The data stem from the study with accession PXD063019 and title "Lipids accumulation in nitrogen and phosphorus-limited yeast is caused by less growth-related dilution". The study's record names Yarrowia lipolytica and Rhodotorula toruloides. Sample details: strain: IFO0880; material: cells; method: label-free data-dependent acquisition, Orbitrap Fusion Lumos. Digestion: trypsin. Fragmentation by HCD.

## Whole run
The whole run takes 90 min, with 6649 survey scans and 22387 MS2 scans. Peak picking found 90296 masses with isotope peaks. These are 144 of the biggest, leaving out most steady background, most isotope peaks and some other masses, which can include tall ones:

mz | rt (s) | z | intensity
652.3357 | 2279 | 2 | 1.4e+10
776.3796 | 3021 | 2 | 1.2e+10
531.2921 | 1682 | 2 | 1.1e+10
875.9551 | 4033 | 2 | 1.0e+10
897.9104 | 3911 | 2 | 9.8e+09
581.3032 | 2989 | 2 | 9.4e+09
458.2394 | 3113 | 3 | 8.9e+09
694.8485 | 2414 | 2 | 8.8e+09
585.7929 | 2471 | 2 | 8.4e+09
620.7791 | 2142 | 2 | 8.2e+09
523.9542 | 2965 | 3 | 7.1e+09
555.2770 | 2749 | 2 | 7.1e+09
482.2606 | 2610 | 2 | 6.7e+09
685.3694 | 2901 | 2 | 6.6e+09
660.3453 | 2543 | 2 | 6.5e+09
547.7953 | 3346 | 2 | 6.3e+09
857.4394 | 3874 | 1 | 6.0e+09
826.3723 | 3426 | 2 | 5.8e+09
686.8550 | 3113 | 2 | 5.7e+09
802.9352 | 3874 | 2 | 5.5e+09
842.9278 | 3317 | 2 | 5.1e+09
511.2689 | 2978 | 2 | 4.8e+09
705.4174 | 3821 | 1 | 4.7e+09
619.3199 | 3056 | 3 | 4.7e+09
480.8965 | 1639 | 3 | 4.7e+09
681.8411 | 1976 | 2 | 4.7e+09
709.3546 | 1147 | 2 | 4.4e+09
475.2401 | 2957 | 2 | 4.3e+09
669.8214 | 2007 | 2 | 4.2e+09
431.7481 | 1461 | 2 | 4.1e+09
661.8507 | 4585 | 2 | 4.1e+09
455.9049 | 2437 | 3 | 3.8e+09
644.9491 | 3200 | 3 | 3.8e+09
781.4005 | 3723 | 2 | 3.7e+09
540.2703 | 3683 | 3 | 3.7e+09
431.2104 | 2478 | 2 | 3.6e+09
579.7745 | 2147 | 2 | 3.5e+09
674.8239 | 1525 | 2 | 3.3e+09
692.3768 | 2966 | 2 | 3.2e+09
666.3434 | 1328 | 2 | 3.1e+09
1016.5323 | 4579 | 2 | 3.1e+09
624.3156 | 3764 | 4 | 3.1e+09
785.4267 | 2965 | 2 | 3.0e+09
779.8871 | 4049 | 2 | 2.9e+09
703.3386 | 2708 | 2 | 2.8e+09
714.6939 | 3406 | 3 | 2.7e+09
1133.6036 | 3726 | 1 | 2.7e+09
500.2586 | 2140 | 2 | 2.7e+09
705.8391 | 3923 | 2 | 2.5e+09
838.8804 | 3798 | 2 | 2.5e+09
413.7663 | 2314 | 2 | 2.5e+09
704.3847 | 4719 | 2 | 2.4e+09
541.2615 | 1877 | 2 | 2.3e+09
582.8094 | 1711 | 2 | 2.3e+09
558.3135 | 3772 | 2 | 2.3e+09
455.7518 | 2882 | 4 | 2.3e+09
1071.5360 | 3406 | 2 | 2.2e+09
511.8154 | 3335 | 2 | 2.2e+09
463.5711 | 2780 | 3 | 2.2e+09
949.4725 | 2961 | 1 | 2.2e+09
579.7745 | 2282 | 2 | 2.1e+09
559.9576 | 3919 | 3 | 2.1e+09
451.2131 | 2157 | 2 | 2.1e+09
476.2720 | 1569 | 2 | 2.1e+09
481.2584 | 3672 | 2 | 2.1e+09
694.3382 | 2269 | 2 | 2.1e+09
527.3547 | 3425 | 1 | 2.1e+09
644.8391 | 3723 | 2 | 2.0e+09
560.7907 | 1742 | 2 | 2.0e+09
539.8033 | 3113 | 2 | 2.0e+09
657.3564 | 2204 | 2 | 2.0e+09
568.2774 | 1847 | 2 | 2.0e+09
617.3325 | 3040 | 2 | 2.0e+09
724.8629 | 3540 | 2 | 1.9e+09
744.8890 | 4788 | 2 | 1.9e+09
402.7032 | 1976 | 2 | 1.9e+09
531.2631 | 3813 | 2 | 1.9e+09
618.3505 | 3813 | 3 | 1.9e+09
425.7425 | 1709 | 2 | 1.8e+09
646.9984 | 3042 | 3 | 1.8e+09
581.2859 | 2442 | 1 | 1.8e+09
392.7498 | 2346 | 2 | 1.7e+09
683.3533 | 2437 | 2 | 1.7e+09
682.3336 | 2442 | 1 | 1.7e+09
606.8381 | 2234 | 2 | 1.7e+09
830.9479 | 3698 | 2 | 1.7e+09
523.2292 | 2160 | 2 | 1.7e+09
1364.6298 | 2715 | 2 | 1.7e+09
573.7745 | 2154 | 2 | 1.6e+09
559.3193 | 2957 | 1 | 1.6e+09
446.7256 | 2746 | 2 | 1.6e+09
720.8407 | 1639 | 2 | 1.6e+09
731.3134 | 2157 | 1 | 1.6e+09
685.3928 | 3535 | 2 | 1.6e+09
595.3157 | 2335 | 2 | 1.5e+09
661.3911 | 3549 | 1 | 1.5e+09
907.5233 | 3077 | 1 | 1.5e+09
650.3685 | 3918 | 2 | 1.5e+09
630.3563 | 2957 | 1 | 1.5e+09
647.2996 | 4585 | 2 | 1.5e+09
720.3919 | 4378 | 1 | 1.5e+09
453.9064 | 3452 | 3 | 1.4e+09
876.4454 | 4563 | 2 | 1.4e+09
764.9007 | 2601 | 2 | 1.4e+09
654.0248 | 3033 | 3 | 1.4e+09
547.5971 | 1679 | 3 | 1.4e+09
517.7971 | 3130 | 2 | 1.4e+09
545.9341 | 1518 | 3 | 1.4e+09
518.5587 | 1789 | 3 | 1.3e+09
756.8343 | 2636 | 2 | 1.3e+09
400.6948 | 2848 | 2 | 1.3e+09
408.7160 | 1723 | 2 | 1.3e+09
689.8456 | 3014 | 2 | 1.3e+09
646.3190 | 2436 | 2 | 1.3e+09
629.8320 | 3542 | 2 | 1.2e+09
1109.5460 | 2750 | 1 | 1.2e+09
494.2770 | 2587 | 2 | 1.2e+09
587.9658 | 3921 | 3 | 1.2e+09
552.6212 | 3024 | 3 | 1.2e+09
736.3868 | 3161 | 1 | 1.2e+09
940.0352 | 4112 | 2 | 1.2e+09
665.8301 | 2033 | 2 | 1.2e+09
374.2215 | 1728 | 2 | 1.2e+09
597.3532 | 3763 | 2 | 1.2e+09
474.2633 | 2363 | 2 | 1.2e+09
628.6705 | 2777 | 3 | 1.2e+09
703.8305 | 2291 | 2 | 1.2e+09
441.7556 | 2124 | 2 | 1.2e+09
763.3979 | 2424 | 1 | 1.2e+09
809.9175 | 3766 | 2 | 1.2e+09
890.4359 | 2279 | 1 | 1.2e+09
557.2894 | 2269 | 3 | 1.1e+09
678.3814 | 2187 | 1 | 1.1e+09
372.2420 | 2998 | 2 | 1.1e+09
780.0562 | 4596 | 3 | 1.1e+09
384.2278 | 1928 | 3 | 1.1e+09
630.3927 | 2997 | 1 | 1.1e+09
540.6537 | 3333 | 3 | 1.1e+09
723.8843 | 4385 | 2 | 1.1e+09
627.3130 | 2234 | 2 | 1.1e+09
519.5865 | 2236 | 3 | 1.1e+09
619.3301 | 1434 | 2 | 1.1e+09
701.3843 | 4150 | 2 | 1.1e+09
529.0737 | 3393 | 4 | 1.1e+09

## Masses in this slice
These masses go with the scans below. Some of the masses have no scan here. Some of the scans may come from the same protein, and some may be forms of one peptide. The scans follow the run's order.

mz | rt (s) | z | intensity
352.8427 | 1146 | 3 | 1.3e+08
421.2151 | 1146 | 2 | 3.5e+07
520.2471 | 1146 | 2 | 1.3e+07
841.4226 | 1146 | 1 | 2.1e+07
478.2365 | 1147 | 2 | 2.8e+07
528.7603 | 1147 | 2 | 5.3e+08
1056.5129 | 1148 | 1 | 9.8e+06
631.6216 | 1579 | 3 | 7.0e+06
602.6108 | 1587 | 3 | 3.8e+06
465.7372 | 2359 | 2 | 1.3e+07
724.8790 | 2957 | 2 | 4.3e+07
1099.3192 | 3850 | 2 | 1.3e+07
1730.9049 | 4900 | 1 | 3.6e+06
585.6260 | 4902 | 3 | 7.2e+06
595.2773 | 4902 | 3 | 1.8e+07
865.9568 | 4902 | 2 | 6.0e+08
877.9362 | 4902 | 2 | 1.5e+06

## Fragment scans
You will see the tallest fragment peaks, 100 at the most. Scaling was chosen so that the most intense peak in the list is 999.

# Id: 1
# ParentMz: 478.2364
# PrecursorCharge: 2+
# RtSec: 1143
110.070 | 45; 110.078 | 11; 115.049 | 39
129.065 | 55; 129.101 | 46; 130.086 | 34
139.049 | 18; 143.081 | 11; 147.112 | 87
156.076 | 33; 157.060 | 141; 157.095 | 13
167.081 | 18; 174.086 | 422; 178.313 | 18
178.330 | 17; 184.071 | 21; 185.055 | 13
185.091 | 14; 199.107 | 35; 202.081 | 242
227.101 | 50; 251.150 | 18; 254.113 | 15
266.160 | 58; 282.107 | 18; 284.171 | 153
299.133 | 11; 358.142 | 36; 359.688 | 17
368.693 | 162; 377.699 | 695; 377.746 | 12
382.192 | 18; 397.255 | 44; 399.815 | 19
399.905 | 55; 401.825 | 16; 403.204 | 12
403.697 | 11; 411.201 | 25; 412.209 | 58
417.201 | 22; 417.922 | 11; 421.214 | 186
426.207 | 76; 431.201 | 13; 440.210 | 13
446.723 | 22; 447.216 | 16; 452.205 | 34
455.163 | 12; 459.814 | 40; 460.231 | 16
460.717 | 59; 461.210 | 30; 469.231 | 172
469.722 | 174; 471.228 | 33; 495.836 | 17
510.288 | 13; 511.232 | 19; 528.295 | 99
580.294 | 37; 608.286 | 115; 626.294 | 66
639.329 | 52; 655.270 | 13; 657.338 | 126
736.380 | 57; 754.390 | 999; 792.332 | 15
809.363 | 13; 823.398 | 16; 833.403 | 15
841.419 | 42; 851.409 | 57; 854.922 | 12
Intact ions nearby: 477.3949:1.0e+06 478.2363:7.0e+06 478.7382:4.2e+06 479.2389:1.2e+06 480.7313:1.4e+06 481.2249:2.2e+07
Hits:
- NSPEMIHK (0.99)
Explained peaks: y1+ +K (147.112); y2+ +H (284.171); y3+ +I (397.255); y4+ +M (528.295); y5+ +E (657.338); y6+ +P (754.390); y6++ (377.699); y7+ +S (841.419); y7++ (421.214); b2+ +NS (202.081); b3+ +P (299.133); b7+ (809.363); y1-H2O+ (129.101); y1-NH3+ (130.086); y2-H2O+ (266.160); y4-H2O+ (510.288); y5-H2O+ (639.329); y6-H2O+ (736.380); y6-H2O++ (368.693); y7-H2O++ (412.209); b2-H2O+ (184.071); b2-NH3+ (185.055); b3-NH3+ (282.107); b6-NH3+ (655.270); b7-NH3+ (792.332); a2+ (174.086); p-H2O++ (469.231); p-NH3++ (469.722); internal SP-CO (157.095); internal SP-H2O (167.081); internal SP (185.091); internal PE-CO (199.107); internal PE (227.101); internal IH (251.150); internal PEM (358.142); internal MIH (382.192); internal PEMI (471.228); internal EMIH (511.232); internal PEMIH (608.286); imm H (110.070)

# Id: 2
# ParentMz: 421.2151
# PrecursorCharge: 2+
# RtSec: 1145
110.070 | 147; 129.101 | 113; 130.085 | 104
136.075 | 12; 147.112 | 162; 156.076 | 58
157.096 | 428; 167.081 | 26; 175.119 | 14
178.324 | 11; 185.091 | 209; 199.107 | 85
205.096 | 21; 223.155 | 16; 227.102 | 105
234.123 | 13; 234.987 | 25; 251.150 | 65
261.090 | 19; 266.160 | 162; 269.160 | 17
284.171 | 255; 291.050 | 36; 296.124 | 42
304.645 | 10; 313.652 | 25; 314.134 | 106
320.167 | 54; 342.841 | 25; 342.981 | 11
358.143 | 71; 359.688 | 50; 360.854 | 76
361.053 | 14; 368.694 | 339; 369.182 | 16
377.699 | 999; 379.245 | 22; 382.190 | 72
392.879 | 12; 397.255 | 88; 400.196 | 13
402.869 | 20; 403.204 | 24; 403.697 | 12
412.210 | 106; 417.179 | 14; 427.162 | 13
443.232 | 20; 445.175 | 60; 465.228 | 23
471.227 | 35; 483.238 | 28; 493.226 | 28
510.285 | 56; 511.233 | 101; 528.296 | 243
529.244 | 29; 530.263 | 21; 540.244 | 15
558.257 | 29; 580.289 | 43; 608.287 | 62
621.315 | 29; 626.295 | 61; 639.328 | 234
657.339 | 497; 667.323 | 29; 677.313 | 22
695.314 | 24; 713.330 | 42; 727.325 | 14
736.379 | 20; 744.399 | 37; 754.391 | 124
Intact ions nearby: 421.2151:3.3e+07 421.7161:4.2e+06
Relative to scan 1, this peptide measures about 114.04 Da lighter. The two peak together, so the shorter may have broken off the longer in the ion source. Shared peaks include that scan's y1+, y2+, y3+, y4+, y5+, y6+ and y6++. Shifted by that mass: scan 1's b3+ to 185.091 (b2+ here), b7+ to 695.314 (b6+ here).
Hits:
- SPEMIHK (0.99)
Explained peaks: y1+ +K (147.112); y2+ +H (284.171); y3+ +I (397.255); y4+ +M (528.296); y5+ +E (657.339); y6+ +P (754.391); y6++ (377.699); b2+ +SP (185.091); b3+ +E (314.134); b4+ +M (445.175); b5+ +I (558.257); b6+ +H (695.314); y1-H2O+ (129.101); y1-NH3+ (130.085); y2-H2O+ (266.160); y3-H2O+ (379.245); y4-H2O+ (510.285); y5-H2O+ (639.328); y5-H2O++ (320.167); y6-H2O+ (736.379); y6-H2O++ (368.694); y6-NH3++ (369.182); b2-H2O+ (167.081); b3-H2O+ (296.124); b4-H2O+ (427.162); b5-H2O+ (540.244); b6-H2O+ (677.313); a2+ (157.096); a4+ (417.179); a5+ (530.263); a6+ (667.323); p-H2O++ (412.210); internal PE-CO (199.107); internal IH-CO (223.155); internal PE (227.102); internal IH (251.150); internal EM (261.090); internal PEM (358.143); internal MIH (382.190); internal PEMI (471.227); internal EMIH (511.233); internal PEMIH (608.287); imm H (110.070)

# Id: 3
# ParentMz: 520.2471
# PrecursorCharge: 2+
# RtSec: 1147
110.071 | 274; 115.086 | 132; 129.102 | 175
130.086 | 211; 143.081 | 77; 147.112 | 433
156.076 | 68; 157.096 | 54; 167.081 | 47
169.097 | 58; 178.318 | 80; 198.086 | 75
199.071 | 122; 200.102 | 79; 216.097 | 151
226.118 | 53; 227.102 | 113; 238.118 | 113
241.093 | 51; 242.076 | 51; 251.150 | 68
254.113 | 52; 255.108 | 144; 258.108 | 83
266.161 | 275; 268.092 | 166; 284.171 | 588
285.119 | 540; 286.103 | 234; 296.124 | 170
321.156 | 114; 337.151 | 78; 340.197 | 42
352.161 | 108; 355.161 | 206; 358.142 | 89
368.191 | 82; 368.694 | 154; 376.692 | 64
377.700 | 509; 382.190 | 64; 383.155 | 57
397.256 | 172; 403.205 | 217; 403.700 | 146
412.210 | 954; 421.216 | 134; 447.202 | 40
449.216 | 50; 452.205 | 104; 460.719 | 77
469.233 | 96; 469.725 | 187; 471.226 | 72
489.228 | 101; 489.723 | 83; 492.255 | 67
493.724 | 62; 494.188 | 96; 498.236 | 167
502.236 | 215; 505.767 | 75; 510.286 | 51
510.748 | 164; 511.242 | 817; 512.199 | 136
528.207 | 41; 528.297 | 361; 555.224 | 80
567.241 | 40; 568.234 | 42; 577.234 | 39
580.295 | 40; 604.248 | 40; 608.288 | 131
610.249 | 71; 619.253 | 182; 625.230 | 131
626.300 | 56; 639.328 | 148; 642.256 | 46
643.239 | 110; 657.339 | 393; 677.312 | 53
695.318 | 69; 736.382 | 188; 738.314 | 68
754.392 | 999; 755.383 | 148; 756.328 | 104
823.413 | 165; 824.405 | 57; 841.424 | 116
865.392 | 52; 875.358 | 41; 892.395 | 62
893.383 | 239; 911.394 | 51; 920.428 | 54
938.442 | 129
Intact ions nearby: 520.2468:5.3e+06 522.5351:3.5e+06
Relative to scan 1, the neutral mass is about 84.02 Da heavier. The two peak together, so the shorter may have broken off the longer in the ion source. Shared peaks include that scan's y2+, y3+, y4+, y5+, y6+, y6++, y7+ and y7++. Shifted by that mass: that scan's b2+ to 286.103 (b3+ here), b3+ to 383.155 (b4+ here), b7+ to 893.383 (b8+ here).
Hits:
- TN(-nh3)SPEMIHK (0.75)
Explained peaks: y1+ +K (147.112); y2+ +H (284.171); y3+ +I (397.256); y4+ +M (528.297); y5+ +E (657.339); y6+ +P (754.392); y6++ (377.700); y7+ +S (841.424); y7++ (421.216); y8+ +N(-nh3) (938.442); y8++ (469.725); b2+ +TN(-nh3) (199.071); b3+ +S (286.103); b4+ +P (383.155); b5+ +E (512.199); b6+ +M (643.239); b7+ +I (756.328); b8+ +H (893.383); y1-H2O+ (129.102); y1-NH3+ (130.086); y2-H2O+ (266.161); y4-H2O+ (510.286); y5-H2O+ (639.328); y6-H2O+ (736.382); y6-H2O++ (368.694); y7-H2O+ (823.413); y7-NH3+ (824.405); y7-H2O++ (412.210); y8-H2O+ (920.428); y8-H2O++ (460.719); b3-H2O+ (268.092); b5-H2O+ (494.188); b6-H2O+ (625.230); b7-H2O+ (738.314); a3+ (258.108); a4+ (355.161); a8+ (865.392); p-H2O++ (511.242); internal PE (227.102); internal IH (251.150); internal PEM (358.142); internal MIH (382.190); internal PEMI (471.226); internal PEMIH (608.288); imm H (110.071)

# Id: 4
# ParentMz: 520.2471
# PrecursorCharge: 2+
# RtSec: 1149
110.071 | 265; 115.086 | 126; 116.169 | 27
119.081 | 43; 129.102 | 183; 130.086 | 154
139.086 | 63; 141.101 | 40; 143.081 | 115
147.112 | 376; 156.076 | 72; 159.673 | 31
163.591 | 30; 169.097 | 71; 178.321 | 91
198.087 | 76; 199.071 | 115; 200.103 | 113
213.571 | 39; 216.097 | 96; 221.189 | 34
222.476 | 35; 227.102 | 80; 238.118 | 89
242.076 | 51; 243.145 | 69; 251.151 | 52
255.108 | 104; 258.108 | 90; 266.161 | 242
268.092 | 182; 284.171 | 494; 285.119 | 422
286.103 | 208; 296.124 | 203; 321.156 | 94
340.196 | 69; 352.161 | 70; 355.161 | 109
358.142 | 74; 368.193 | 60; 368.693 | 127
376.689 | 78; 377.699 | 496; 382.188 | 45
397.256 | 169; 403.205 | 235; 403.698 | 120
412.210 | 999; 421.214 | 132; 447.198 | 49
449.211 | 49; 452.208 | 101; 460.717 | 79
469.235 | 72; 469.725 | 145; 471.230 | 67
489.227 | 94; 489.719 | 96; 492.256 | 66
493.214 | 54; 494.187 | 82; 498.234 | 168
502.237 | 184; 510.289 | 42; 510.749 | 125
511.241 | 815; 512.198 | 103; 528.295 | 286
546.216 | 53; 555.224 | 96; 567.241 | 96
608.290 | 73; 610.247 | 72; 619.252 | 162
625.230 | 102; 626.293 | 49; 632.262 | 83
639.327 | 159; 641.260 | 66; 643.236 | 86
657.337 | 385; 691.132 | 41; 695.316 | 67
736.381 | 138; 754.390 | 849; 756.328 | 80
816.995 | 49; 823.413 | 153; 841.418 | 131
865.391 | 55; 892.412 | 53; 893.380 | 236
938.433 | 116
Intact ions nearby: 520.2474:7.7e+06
Relative to scan 1, this peptide measures about 84.02 Da heavier. The two peak together, so the shorter may have broken off the longer in the ion source. The peaks in common include that scan's y2+, y3+, y4+, y5+, y6+, y6++, y7+ and y7++. Moved by the same mass: that scan's b2+ to 286.103 (b3+ here), b7+ to 893.380 (b8+ here).
Hits:
- TN(-nh3)SPEMIHK (0.75)
Explained peaks: y1+ +K (147.112); y2+ +H (284.171); y3+ +I (397.256); y4+ +M (528.295); y5+ +E (657.337); y6+ +P (754.390); y6++ (377.699); y7+ +S (841.418); y7++ (421.214); y8+ +N(-nh3) (938.433); y8++ (469.725); b2+ +TN(-nh3) (199.071); b3+ +S (286.103); b5+ +PE (512.198); b6+ +M (643.236); b7+ +I (756.328); b8+ +H (893.380); b8++ (447.198); y1-H2O+ (129.102); y1-NH3+ (130.086); y2-H2O+ (266.161); y5-H2O+ (639.327); y6-H2O+ (736.381); y6-H2O++ (368.693); y7-H2O+ (823.413); y7-H2O++ (412.210); y8-H2O++ (460.717); b3-H2O+ (268.092); b5-H2O+ (494.187); b6-H2O+ (625.230); a3+ (258.108); a8+ (865.391); p-H2O++ (511.241); internal PE (227.102); internal IH (251.151); internal PEM (358.142); internal MIH (382.188); imm H (110.071)

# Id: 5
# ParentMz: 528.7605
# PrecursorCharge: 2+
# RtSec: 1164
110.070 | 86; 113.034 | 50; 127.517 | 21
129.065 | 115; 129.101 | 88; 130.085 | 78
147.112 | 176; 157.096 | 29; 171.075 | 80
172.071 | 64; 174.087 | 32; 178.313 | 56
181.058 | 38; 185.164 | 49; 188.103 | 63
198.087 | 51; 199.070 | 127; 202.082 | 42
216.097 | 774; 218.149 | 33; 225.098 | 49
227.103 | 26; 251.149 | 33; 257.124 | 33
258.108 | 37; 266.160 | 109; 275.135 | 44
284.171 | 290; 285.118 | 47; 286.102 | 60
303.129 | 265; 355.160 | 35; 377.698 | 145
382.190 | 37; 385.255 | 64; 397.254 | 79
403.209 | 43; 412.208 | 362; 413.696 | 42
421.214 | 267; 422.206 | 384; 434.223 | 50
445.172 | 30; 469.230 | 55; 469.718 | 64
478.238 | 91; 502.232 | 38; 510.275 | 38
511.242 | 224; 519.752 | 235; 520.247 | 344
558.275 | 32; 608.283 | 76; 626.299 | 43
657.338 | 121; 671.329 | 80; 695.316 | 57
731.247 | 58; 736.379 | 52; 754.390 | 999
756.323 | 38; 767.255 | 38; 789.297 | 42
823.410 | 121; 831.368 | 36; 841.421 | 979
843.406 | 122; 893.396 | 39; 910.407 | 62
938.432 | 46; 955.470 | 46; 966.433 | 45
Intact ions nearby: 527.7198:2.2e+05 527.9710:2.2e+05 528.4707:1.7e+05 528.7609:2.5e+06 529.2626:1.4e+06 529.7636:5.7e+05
Relative to scan 1, this peptide measures about 101.05 Da heavier. The two peak together, so the shorter may have broken off the longer in the ion source. Recurring here: scan 1's y1+, y2+, y3+, y5+, y6+, y6++, y7+ and y7++. Shifted by that mass: scan 1's b2+ to 303.129 (b3+ here), b7+ to 910.407 (b8+ here).
Hits:
- TNSPEMIHK (0.99)
Explained peaks: y1+ +K (147.112); y2+ +H (284.171); y3+ +I (397.254); y5+ +EM (657.338); y6+ +P (754.390); y6++ (377.698); y7+ +S (841.421); y7++ (421.214); y8+ +N (955.470); y8++ (478.238); b2+ +TN (216.097); b3+ +S (303.129); b8+ (910.407); y1-H2O+ (129.101); y1-NH3+ (130.085); y2-H2O+ (266.160); y6-H2O+ (736.379); y7-H2O+ (823.410); y7-H2O++ (412.208); y8-NH3+ (938.432); y8-H2O++ (469.230); y8-NH3++ (469.718); b2-H2O+ (198.087); b2-NH3+ (199.070); b3-H2O+ (285.118); b3-NH3+ (286.102); b7-NH3+ (756.323); a2+ (188.103); a3+ (275.135); p-H2O++ (519.752); p-NH3++ (520.247); internal NS-CO (174.087); internal NS (202.082); internal PE (227.103); internal IH (251.149); internal MIH (382.190); internal SPEM (445.172); internal PEMIH (608.283); imm H (110.070)

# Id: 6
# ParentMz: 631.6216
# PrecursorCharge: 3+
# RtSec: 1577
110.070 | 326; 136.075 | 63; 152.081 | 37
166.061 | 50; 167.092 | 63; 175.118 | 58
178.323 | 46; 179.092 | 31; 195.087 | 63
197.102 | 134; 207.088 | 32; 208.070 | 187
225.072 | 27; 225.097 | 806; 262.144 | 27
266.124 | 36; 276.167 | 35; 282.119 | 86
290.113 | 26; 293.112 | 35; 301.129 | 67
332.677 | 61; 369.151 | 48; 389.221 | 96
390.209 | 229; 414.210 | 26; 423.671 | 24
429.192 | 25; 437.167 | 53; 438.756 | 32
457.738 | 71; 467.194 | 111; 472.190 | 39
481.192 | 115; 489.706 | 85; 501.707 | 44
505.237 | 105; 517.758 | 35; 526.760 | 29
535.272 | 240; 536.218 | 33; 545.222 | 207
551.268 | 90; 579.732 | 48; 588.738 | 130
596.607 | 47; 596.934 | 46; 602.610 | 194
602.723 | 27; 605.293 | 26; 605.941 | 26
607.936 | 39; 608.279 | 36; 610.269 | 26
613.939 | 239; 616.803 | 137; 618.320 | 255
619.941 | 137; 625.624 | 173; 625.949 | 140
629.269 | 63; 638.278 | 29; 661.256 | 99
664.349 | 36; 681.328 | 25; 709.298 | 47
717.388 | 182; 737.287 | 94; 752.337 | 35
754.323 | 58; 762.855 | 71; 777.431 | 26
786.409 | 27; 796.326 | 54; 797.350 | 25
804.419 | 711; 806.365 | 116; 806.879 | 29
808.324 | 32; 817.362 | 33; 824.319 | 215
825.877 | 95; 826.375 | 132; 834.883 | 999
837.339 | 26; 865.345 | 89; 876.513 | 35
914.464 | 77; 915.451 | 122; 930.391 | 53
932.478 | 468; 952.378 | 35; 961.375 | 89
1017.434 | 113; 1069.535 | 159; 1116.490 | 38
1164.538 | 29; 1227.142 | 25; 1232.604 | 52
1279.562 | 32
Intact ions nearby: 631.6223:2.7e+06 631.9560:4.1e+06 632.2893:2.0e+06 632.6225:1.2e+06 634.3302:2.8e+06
Hits:
- SHGSYEYHQSVIDNTR (0.99)
Explained peaks: y1+ +R (175.118); y2+ +T (276.167); y3+ +N (390.209); y4+ +D (505.237); y5+ +I (618.320); y6+ +V (717.388); y7+ +S (804.419); y8+ +Q (932.478); y9+ +H (1069.535); y9++ (535.272); y10+ +Y (1232.604); y10++ (616.803); y11++ +E (681.328); y12++ +Y (762.855); y13++ +S (806.365); y14++ +G (834.883); y15+++ +H (602.610); b2+ +SH (225.097); b3+ +G (282.119); b4+ +S (369.151); b6+ +YE (661.256); b7+ +Y (824.319); b8+ +H (961.375); b8++ (481.192); b9++ +Q (545.222); b10++ +S (588.738); y7-H2O+ (786.409); y8-H2O+ (914.464); y8-NH3+ (915.451); y8-H2O++ (457.738); y9-NH3++ (526.760); y14-H2O++ (825.877); y14-NH3++ (826.375); b2-H2O+ (207.088); b8-H2O++ (472.190); b9-H2O++ (536.218); b10-H2O++ (579.732); b11-H2O++ (629.269); a2+ (197.102); a7+ (796.326); p-H2O+++ (625.624); p-NH3+++ (625.949); internal HG-CO (167.092); internal HG (195.087); internal HQ (266.124); internal YE (293.112); internal YH (301.129); internal GSYE (437.167); imm H (110.070); imm Y (136.075)

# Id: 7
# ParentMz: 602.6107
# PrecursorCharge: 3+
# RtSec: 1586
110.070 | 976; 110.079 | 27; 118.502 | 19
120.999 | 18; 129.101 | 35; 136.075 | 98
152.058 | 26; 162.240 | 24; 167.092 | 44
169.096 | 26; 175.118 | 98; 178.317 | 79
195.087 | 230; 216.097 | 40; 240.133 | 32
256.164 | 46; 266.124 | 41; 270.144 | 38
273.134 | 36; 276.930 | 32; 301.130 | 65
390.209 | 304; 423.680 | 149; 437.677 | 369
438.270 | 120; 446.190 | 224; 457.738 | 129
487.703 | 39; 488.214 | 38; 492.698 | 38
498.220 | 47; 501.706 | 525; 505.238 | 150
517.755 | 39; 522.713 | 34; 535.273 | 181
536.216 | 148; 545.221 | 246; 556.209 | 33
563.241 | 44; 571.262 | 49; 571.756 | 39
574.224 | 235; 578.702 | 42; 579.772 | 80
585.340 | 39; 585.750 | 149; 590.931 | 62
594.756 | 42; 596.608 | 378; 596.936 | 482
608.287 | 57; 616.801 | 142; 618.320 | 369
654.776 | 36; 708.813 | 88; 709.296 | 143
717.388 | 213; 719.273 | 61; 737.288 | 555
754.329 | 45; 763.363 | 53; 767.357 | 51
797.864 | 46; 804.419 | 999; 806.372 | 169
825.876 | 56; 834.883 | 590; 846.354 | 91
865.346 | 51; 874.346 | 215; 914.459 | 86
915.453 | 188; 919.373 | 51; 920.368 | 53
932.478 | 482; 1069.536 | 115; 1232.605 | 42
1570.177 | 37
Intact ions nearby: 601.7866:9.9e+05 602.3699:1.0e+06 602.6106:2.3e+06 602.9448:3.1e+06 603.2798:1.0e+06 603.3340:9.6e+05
Compared with scan 6, the neutral mass is about 87.03 Da lighter. Shared peaks include that scan's y7+, y8+, y9+, y9++, y10+, y10++, y13++ and y14++. Shifted by that mass, divided by the ion's charge: scan 6's b3+ to 195.087 (b2+ here), b6+ to 574.224 (b5+ here), b7+ to 737.288 (b6+ here), b8+ to 874.346 (b7+ here), b8++ to 437.677 (b7++ here).
Hits:
- HGSYEYHQSVIDNTR (0.99)
Explained peaks: y1+ +R (175.118); y3+ +NT (390.209); y4+ +D (505.238); y5+ +I (618.320); y6+ +V (717.388); y7+ +S (804.419); y8+ +Q (932.478); y9+ +H (1069.536); y9++ (535.273); y10+ +Y (1232.605); y10++ (616.801); y13++ +SYE (806.372); y14++ +G (834.883); b2+ +HG (195.087); b5+ +SYE (574.224); b6+ +Y (737.288); b7+ +H (874.346); b7++ (437.677); b8++ +Q (501.706); b9++ +S (545.221); b10++ +V (594.756); b12++ +ID (708.813); y4-NH3+ (488.214); y8-H2O+ (914.459); y8-NH3+ (915.453); y8-H2O++ (457.738); y10-NH3++ (608.287); y13-NH3++ (797.864); y14-H2O++ (825.876); b5-H2O+ (556.209); b6-H2O+ (719.273); b8-H2O++ (492.698); b9-H2O++ (536.216); b10-H2O++ (585.750); a2+ (167.092); a6+ (709.296); a7+ (846.354); p-H2O+++ (596.608); p-NH3+++ (596.936); internal QS (216.097); internal HQ (266.124); internal YH-CO (273.134); internal YH (301.130); imm H (110.070); imm Y (136.075)

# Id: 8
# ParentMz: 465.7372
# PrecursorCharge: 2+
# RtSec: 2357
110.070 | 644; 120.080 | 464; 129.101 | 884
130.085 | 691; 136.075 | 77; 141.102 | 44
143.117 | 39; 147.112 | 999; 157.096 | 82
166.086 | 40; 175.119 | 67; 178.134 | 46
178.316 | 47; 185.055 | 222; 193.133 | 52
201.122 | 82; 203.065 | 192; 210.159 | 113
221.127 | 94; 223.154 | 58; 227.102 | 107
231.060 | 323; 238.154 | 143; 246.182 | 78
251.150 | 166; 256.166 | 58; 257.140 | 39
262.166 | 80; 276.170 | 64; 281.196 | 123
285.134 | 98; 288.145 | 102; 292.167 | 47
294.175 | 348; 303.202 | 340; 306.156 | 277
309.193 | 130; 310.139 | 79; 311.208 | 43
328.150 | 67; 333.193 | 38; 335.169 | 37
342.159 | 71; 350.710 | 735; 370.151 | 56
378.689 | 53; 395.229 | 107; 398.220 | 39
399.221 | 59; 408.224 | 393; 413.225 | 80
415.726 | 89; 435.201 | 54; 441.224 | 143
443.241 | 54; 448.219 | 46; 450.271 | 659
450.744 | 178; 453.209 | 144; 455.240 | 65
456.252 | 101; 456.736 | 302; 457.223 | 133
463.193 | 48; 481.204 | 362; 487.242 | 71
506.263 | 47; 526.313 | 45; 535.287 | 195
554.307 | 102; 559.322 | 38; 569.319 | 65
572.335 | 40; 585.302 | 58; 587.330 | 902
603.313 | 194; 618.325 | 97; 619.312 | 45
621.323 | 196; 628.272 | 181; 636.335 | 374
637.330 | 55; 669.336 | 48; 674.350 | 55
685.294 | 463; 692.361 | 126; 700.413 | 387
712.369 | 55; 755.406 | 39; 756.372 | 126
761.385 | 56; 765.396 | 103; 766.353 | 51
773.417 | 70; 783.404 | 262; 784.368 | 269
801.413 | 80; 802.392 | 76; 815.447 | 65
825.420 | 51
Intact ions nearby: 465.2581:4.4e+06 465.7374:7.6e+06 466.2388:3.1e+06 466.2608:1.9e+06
Hits:
- DDLHFGVK (0.99)
Explained peaks: y1+ +K (147.112); y2+ +V (246.182); y3+ +G (303.202); y4+ +F (450.271); y5+ +H (587.330); y6+ +L (700.413); y6++ (350.710); y7+ +D (815.447); y7++ (408.224); b2+ +DD (231.060); b4+ +LH (481.204); b5+ +F (628.272); b6+ +G (685.294); b7+ +V (784.368); y1-H2O+ (129.101); y1-NH3+ (130.085); y7-H2O++ (399.221); b4-H2O+ (463.193); b7-H2O+ (766.353); a2+ (203.065); a4+ (453.209); a7+ (756.372); p-H2O++ (456.736); p-NH3++ (457.223); internal GV (157.096); internal LH-CO (223.154); internal LH (251.150); internal HF-CO (257.140); internal HF (285.134); internal LHF (398.220); internal HFGV (441.224); internal LHFG (455.240); imm H (110.070); imm F (120.080)

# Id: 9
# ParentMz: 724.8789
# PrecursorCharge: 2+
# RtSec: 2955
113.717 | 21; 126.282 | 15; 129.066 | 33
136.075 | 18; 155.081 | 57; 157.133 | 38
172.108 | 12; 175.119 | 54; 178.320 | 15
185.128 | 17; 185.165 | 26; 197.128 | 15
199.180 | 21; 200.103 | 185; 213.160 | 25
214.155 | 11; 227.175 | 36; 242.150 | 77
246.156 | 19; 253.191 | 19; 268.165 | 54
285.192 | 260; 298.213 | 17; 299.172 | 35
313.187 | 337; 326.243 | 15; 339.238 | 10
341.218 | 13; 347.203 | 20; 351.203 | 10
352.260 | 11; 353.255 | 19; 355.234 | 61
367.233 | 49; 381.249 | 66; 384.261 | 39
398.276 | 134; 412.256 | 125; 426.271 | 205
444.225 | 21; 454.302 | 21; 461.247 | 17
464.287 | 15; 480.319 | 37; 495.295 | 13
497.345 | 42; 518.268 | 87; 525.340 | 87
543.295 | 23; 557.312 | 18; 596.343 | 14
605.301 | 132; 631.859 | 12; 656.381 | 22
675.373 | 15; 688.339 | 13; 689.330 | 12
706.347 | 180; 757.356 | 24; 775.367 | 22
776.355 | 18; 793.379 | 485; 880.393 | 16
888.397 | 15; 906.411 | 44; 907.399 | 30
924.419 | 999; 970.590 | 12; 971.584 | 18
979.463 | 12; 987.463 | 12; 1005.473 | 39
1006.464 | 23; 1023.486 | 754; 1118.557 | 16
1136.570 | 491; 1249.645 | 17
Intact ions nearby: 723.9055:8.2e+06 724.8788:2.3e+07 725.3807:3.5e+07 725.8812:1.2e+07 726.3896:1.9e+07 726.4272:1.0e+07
Hits:
- AGAILVMSTSGNTAR (0.99)
Explained peaks: y1+ +R (175.119); y2+ +A (246.156); y3+ +T (347.203); y4+ +N (461.247); y5+ +G (518.268); y6+ +S (605.301); y7+ +T (706.347); y8+ +S (793.379); y9+ +M (924.419); y10+ +V (1023.486); y11+ +L (1136.570); y12+ +I (1249.645); b2+ +AG (129.066); b3+ +A (200.103); b4+ +I (313.187); b5+ +L (426.271); b6+ +V (525.340); b7+ +M (656.381); y7-H2O+ (688.339); y8-H2O+ (775.367); y8-NH3+ (776.355); y9-H2O+ (906.411); y9-NH3+ (907.399); y10-H2O+ (1005.473); y10-NH3+ (1006.464); y11-H2O+ (1118.557); a3+ (172.108); a4+ (285.192); a5+ (398.276); a6+ (497.345); internal AI-CO (157.133); internal AI (185.128); internal LV-CO (185.165); internal IL-CO (199.180); internal LV (213.160); internal IL (227.175); internal GAI (242.150); internal AIL (298.213); internal ILV (326.243); internal GAIL (355.234)

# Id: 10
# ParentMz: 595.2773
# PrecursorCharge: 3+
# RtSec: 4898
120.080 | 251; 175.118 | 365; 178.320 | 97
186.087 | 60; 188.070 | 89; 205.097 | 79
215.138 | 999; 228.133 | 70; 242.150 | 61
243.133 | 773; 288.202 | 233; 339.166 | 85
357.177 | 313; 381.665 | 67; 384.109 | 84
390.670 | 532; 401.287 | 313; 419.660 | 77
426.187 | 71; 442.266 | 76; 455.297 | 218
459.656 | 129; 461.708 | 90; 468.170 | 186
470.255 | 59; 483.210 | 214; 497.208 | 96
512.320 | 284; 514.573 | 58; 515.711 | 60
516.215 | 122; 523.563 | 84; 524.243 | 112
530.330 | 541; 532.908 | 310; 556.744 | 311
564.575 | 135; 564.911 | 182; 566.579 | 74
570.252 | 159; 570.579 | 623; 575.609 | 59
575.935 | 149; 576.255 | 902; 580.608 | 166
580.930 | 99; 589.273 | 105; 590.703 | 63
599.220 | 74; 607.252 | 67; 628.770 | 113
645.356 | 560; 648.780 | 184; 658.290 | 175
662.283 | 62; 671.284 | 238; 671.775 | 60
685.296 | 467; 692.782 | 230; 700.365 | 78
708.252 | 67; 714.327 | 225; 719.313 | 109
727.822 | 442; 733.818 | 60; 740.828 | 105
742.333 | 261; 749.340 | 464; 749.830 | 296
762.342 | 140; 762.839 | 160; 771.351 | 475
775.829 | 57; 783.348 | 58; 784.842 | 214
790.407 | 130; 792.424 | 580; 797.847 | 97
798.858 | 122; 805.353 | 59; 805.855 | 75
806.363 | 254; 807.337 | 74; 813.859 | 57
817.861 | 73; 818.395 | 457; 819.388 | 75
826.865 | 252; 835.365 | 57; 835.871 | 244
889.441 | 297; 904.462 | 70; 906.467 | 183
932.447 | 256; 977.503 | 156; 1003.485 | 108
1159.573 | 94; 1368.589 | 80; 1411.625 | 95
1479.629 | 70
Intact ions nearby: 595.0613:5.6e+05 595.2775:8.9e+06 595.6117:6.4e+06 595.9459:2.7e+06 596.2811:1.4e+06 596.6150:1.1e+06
Hits: unassigned

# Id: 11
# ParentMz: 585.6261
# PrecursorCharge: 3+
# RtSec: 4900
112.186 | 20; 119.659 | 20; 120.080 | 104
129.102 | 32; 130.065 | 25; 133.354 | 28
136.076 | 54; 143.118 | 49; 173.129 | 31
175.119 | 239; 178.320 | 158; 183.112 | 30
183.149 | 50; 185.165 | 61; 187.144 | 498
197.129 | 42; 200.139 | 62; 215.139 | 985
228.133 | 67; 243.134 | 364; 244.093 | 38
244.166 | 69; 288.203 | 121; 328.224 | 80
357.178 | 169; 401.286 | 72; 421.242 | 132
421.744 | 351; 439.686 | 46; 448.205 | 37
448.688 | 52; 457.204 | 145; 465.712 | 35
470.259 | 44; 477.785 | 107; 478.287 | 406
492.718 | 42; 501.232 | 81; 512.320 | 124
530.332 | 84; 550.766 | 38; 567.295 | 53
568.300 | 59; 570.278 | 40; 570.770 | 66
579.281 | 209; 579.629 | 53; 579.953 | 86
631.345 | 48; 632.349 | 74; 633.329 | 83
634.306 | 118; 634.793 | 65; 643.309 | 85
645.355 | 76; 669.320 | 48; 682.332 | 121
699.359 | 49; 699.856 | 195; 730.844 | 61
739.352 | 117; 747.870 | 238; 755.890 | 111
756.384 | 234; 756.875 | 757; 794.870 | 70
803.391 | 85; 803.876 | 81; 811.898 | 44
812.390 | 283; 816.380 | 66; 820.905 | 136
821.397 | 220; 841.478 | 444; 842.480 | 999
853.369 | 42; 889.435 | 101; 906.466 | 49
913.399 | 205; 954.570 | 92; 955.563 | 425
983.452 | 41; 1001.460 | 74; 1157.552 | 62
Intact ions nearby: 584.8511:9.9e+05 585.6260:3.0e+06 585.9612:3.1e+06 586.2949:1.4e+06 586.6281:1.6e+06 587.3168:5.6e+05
Hits:
- IENLQGVANFDEILR with an aluminium ion in place of three protons (+23.958 Da) (unlocalised) (0.90)
Explained peaks: y1+ +R (175.119); y2+ +L (288.203); y3+ +I (401.286); y4+ +E (530.332); y5+ +D(al) (669.320); y6+ +F (816.380); y7++ +N (465.712); y8+ +A (1001.460); y8++ (501.232); y9++ +V (550.766); y10+ +G (1157.552); y10++ (579.281); y11++ +Q (643.309); y12++ +L (699.856); y13++ +N (756.875); y14++ +E (821.397); b2+ +IE (243.134); b3+ +N (357.178); b4+ +L (470.259); y4-H2O+ (512.320); y7-NH3+ (913.399); y7-NH3++ (457.204); y8-H2O+ (983.452); y8-NH3++ (492.718); y10-H2O++ (570.278); y10-NH3++ (570.770); y11-H2O++ (634.306); y11-NH3++ (634.793); y13-H2O++ (747.870); y14-H2O++ (812.390); a2+ (215.139); p-H2O+++ (579.629); p-NH3+++ (579.953); internal NL-CO (200.139); internal NL (228.133); internal EN (244.093); imm F (120.080)

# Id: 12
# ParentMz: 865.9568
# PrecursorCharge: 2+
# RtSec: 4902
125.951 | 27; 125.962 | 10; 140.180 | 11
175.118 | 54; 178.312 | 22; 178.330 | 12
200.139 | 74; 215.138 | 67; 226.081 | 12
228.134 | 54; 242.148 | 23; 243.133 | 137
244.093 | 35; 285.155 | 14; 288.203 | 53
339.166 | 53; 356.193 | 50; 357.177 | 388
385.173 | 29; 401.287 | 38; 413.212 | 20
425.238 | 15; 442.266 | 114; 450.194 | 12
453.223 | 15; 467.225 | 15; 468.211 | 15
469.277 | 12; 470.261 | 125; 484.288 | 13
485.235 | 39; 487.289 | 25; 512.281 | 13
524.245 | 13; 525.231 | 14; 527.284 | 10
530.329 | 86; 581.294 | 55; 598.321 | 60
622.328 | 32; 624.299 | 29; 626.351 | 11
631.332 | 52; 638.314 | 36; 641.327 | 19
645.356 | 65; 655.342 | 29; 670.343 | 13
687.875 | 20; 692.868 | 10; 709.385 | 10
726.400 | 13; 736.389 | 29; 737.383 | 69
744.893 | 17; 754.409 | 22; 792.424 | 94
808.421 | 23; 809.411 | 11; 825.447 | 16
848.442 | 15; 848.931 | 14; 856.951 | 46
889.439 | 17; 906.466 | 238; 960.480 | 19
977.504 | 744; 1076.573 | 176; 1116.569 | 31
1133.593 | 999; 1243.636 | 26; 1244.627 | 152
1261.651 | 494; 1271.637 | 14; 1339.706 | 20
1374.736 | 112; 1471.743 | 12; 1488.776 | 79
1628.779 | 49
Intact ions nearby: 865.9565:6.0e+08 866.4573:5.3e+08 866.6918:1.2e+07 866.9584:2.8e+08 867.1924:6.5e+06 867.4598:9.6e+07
Relative to scan 11, the neutral mass is about 23.96 Da lighter. Shared peaks include that scan's b2+, b3+, b4+, y1+, y2+, y3+ and y4+. Moved by the same mass, divided by the ion's charge: scan 11's y5+ to 645.356, y6+ to 792.424, y8+ to 977.504, y10+ to 1133.593, y11++ to 631.332.
Hits:
- IENLQGVANFDEILR (0.99)
Explained peaks: y1+ +R (175.118); y2+ +L (288.203); y3+ +I (401.287); y4+ +E (530.329); y5+ +D (645.356); y6+ +F (792.424); y7+ +N (906.466); y8+ +A (977.504); y9+ +V (1076.573); y10+ +G (1133.593); y11+ +Q (1261.651); y11++ (631.332); y12+ +L (1374.736); y12++ (687.875); y13+ +N (1488.776); y13++ (744.893); y14++ +E (809.411); b2+ +IE (243.133); b3+ +N (357.177); b4+ +L (470.261); b5+ +Q (598.321); b6+ +G (655.342); b7+ +V (754.409); b8+ +A (825.447); y7-NH3+ (889.439); y8-NH3+ (960.480); y10-NH3+ (1116.569); y11-H2O+ (1243.636); y11-NH3+ (1244.627); y11-H2O++ (622.328); y13-NH3+ (1471.743); b3-H2O+ (339.166); b5-NH3+ (581.294); b6-NH3+ (638.314); b7-NH3+ (737.383); b8-NH3+ (808.421); a2+ (215.138); a4+ (442.266); p-H2O++ (856.951); internal NL-CO (200.139); internal EN-H2O (226.081); internal NL (228.134); internal LQ (242.148); internal EN (244.093); internal QGV (285.155); internal NLQ (356.193); internal NLQG (413.212); internal ENLQ (485.235)

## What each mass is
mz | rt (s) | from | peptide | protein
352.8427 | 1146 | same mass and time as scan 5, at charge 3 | TNSPEMIHK | Pyruvate kinase (A0A0K3CAL1)
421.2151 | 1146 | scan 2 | SPEMIHK | Pyruvate kinase (A0A0K3CAL1)
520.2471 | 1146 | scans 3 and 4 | TN(-nh3)SPEMIHK (uncertain) | Pyruvate kinase (A0A0K3CAL1), if the peptide is right
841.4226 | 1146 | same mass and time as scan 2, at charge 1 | SPEMIHK | Pyruvate kinase (A0A0K3CAL1)
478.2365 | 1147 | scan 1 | NSPEMIHK | Pyruvate kinase (A0A0K3CAL1)
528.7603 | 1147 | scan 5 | TNSPEMIHK | Pyruvate kinase (A0A0K3CAL1)
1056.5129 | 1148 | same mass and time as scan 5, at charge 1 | TNSPEMIHK | Pyruvate kinase (A0A0K3CAL1)
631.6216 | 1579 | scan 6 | SHGSYEYHQSVIDNTR | Pyruvate kinase (A0A0K3CAL1)
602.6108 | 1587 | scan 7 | HGSYEYHQSVIDNTR | Pyruvate kinase (A0A0K3CAL1)
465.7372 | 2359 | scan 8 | DDLHFGVK | Pyruvate kinase (A0A0K3CAL1)
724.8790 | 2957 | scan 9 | AGAILVMSTSGNTAR | Pyruvate kinase (A0A0K3CAL1)
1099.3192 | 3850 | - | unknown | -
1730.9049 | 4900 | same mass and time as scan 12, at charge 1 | IENLQGVANFDEILR | Pyruvate kinase (A0A0K3CAL1)
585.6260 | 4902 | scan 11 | IENLQGVANFDEILR with an aluminium ion in place of three protons (+23.958 Da); the site is not settled | Pyruvate kinase (A0A0K3CAL1)
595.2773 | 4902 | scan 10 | unknown | -
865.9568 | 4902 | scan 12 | IENLQGVANFDEILR | Pyruvate kinase (A0A0K3CAL1)
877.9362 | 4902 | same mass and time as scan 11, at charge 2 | IENLQGVANFDEILR with an aluminium ion in place of three protons (+23.958 Da); the site is not settled | Pyruvate kinase (A0A0K3CAL1)

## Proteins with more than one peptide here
- Scans 1, 2, 5, 6, 7, 8, 9, 11 and 12: 8 peptides of Pyruvate kinase (FGENESH: predicted gene_3.225, A0A0K3CAL1). These scans cover residues 45-53, 67-82, 210-217, 254-268 and 408-422 of its 529 residues. Scans 3 and 4 may belong here too.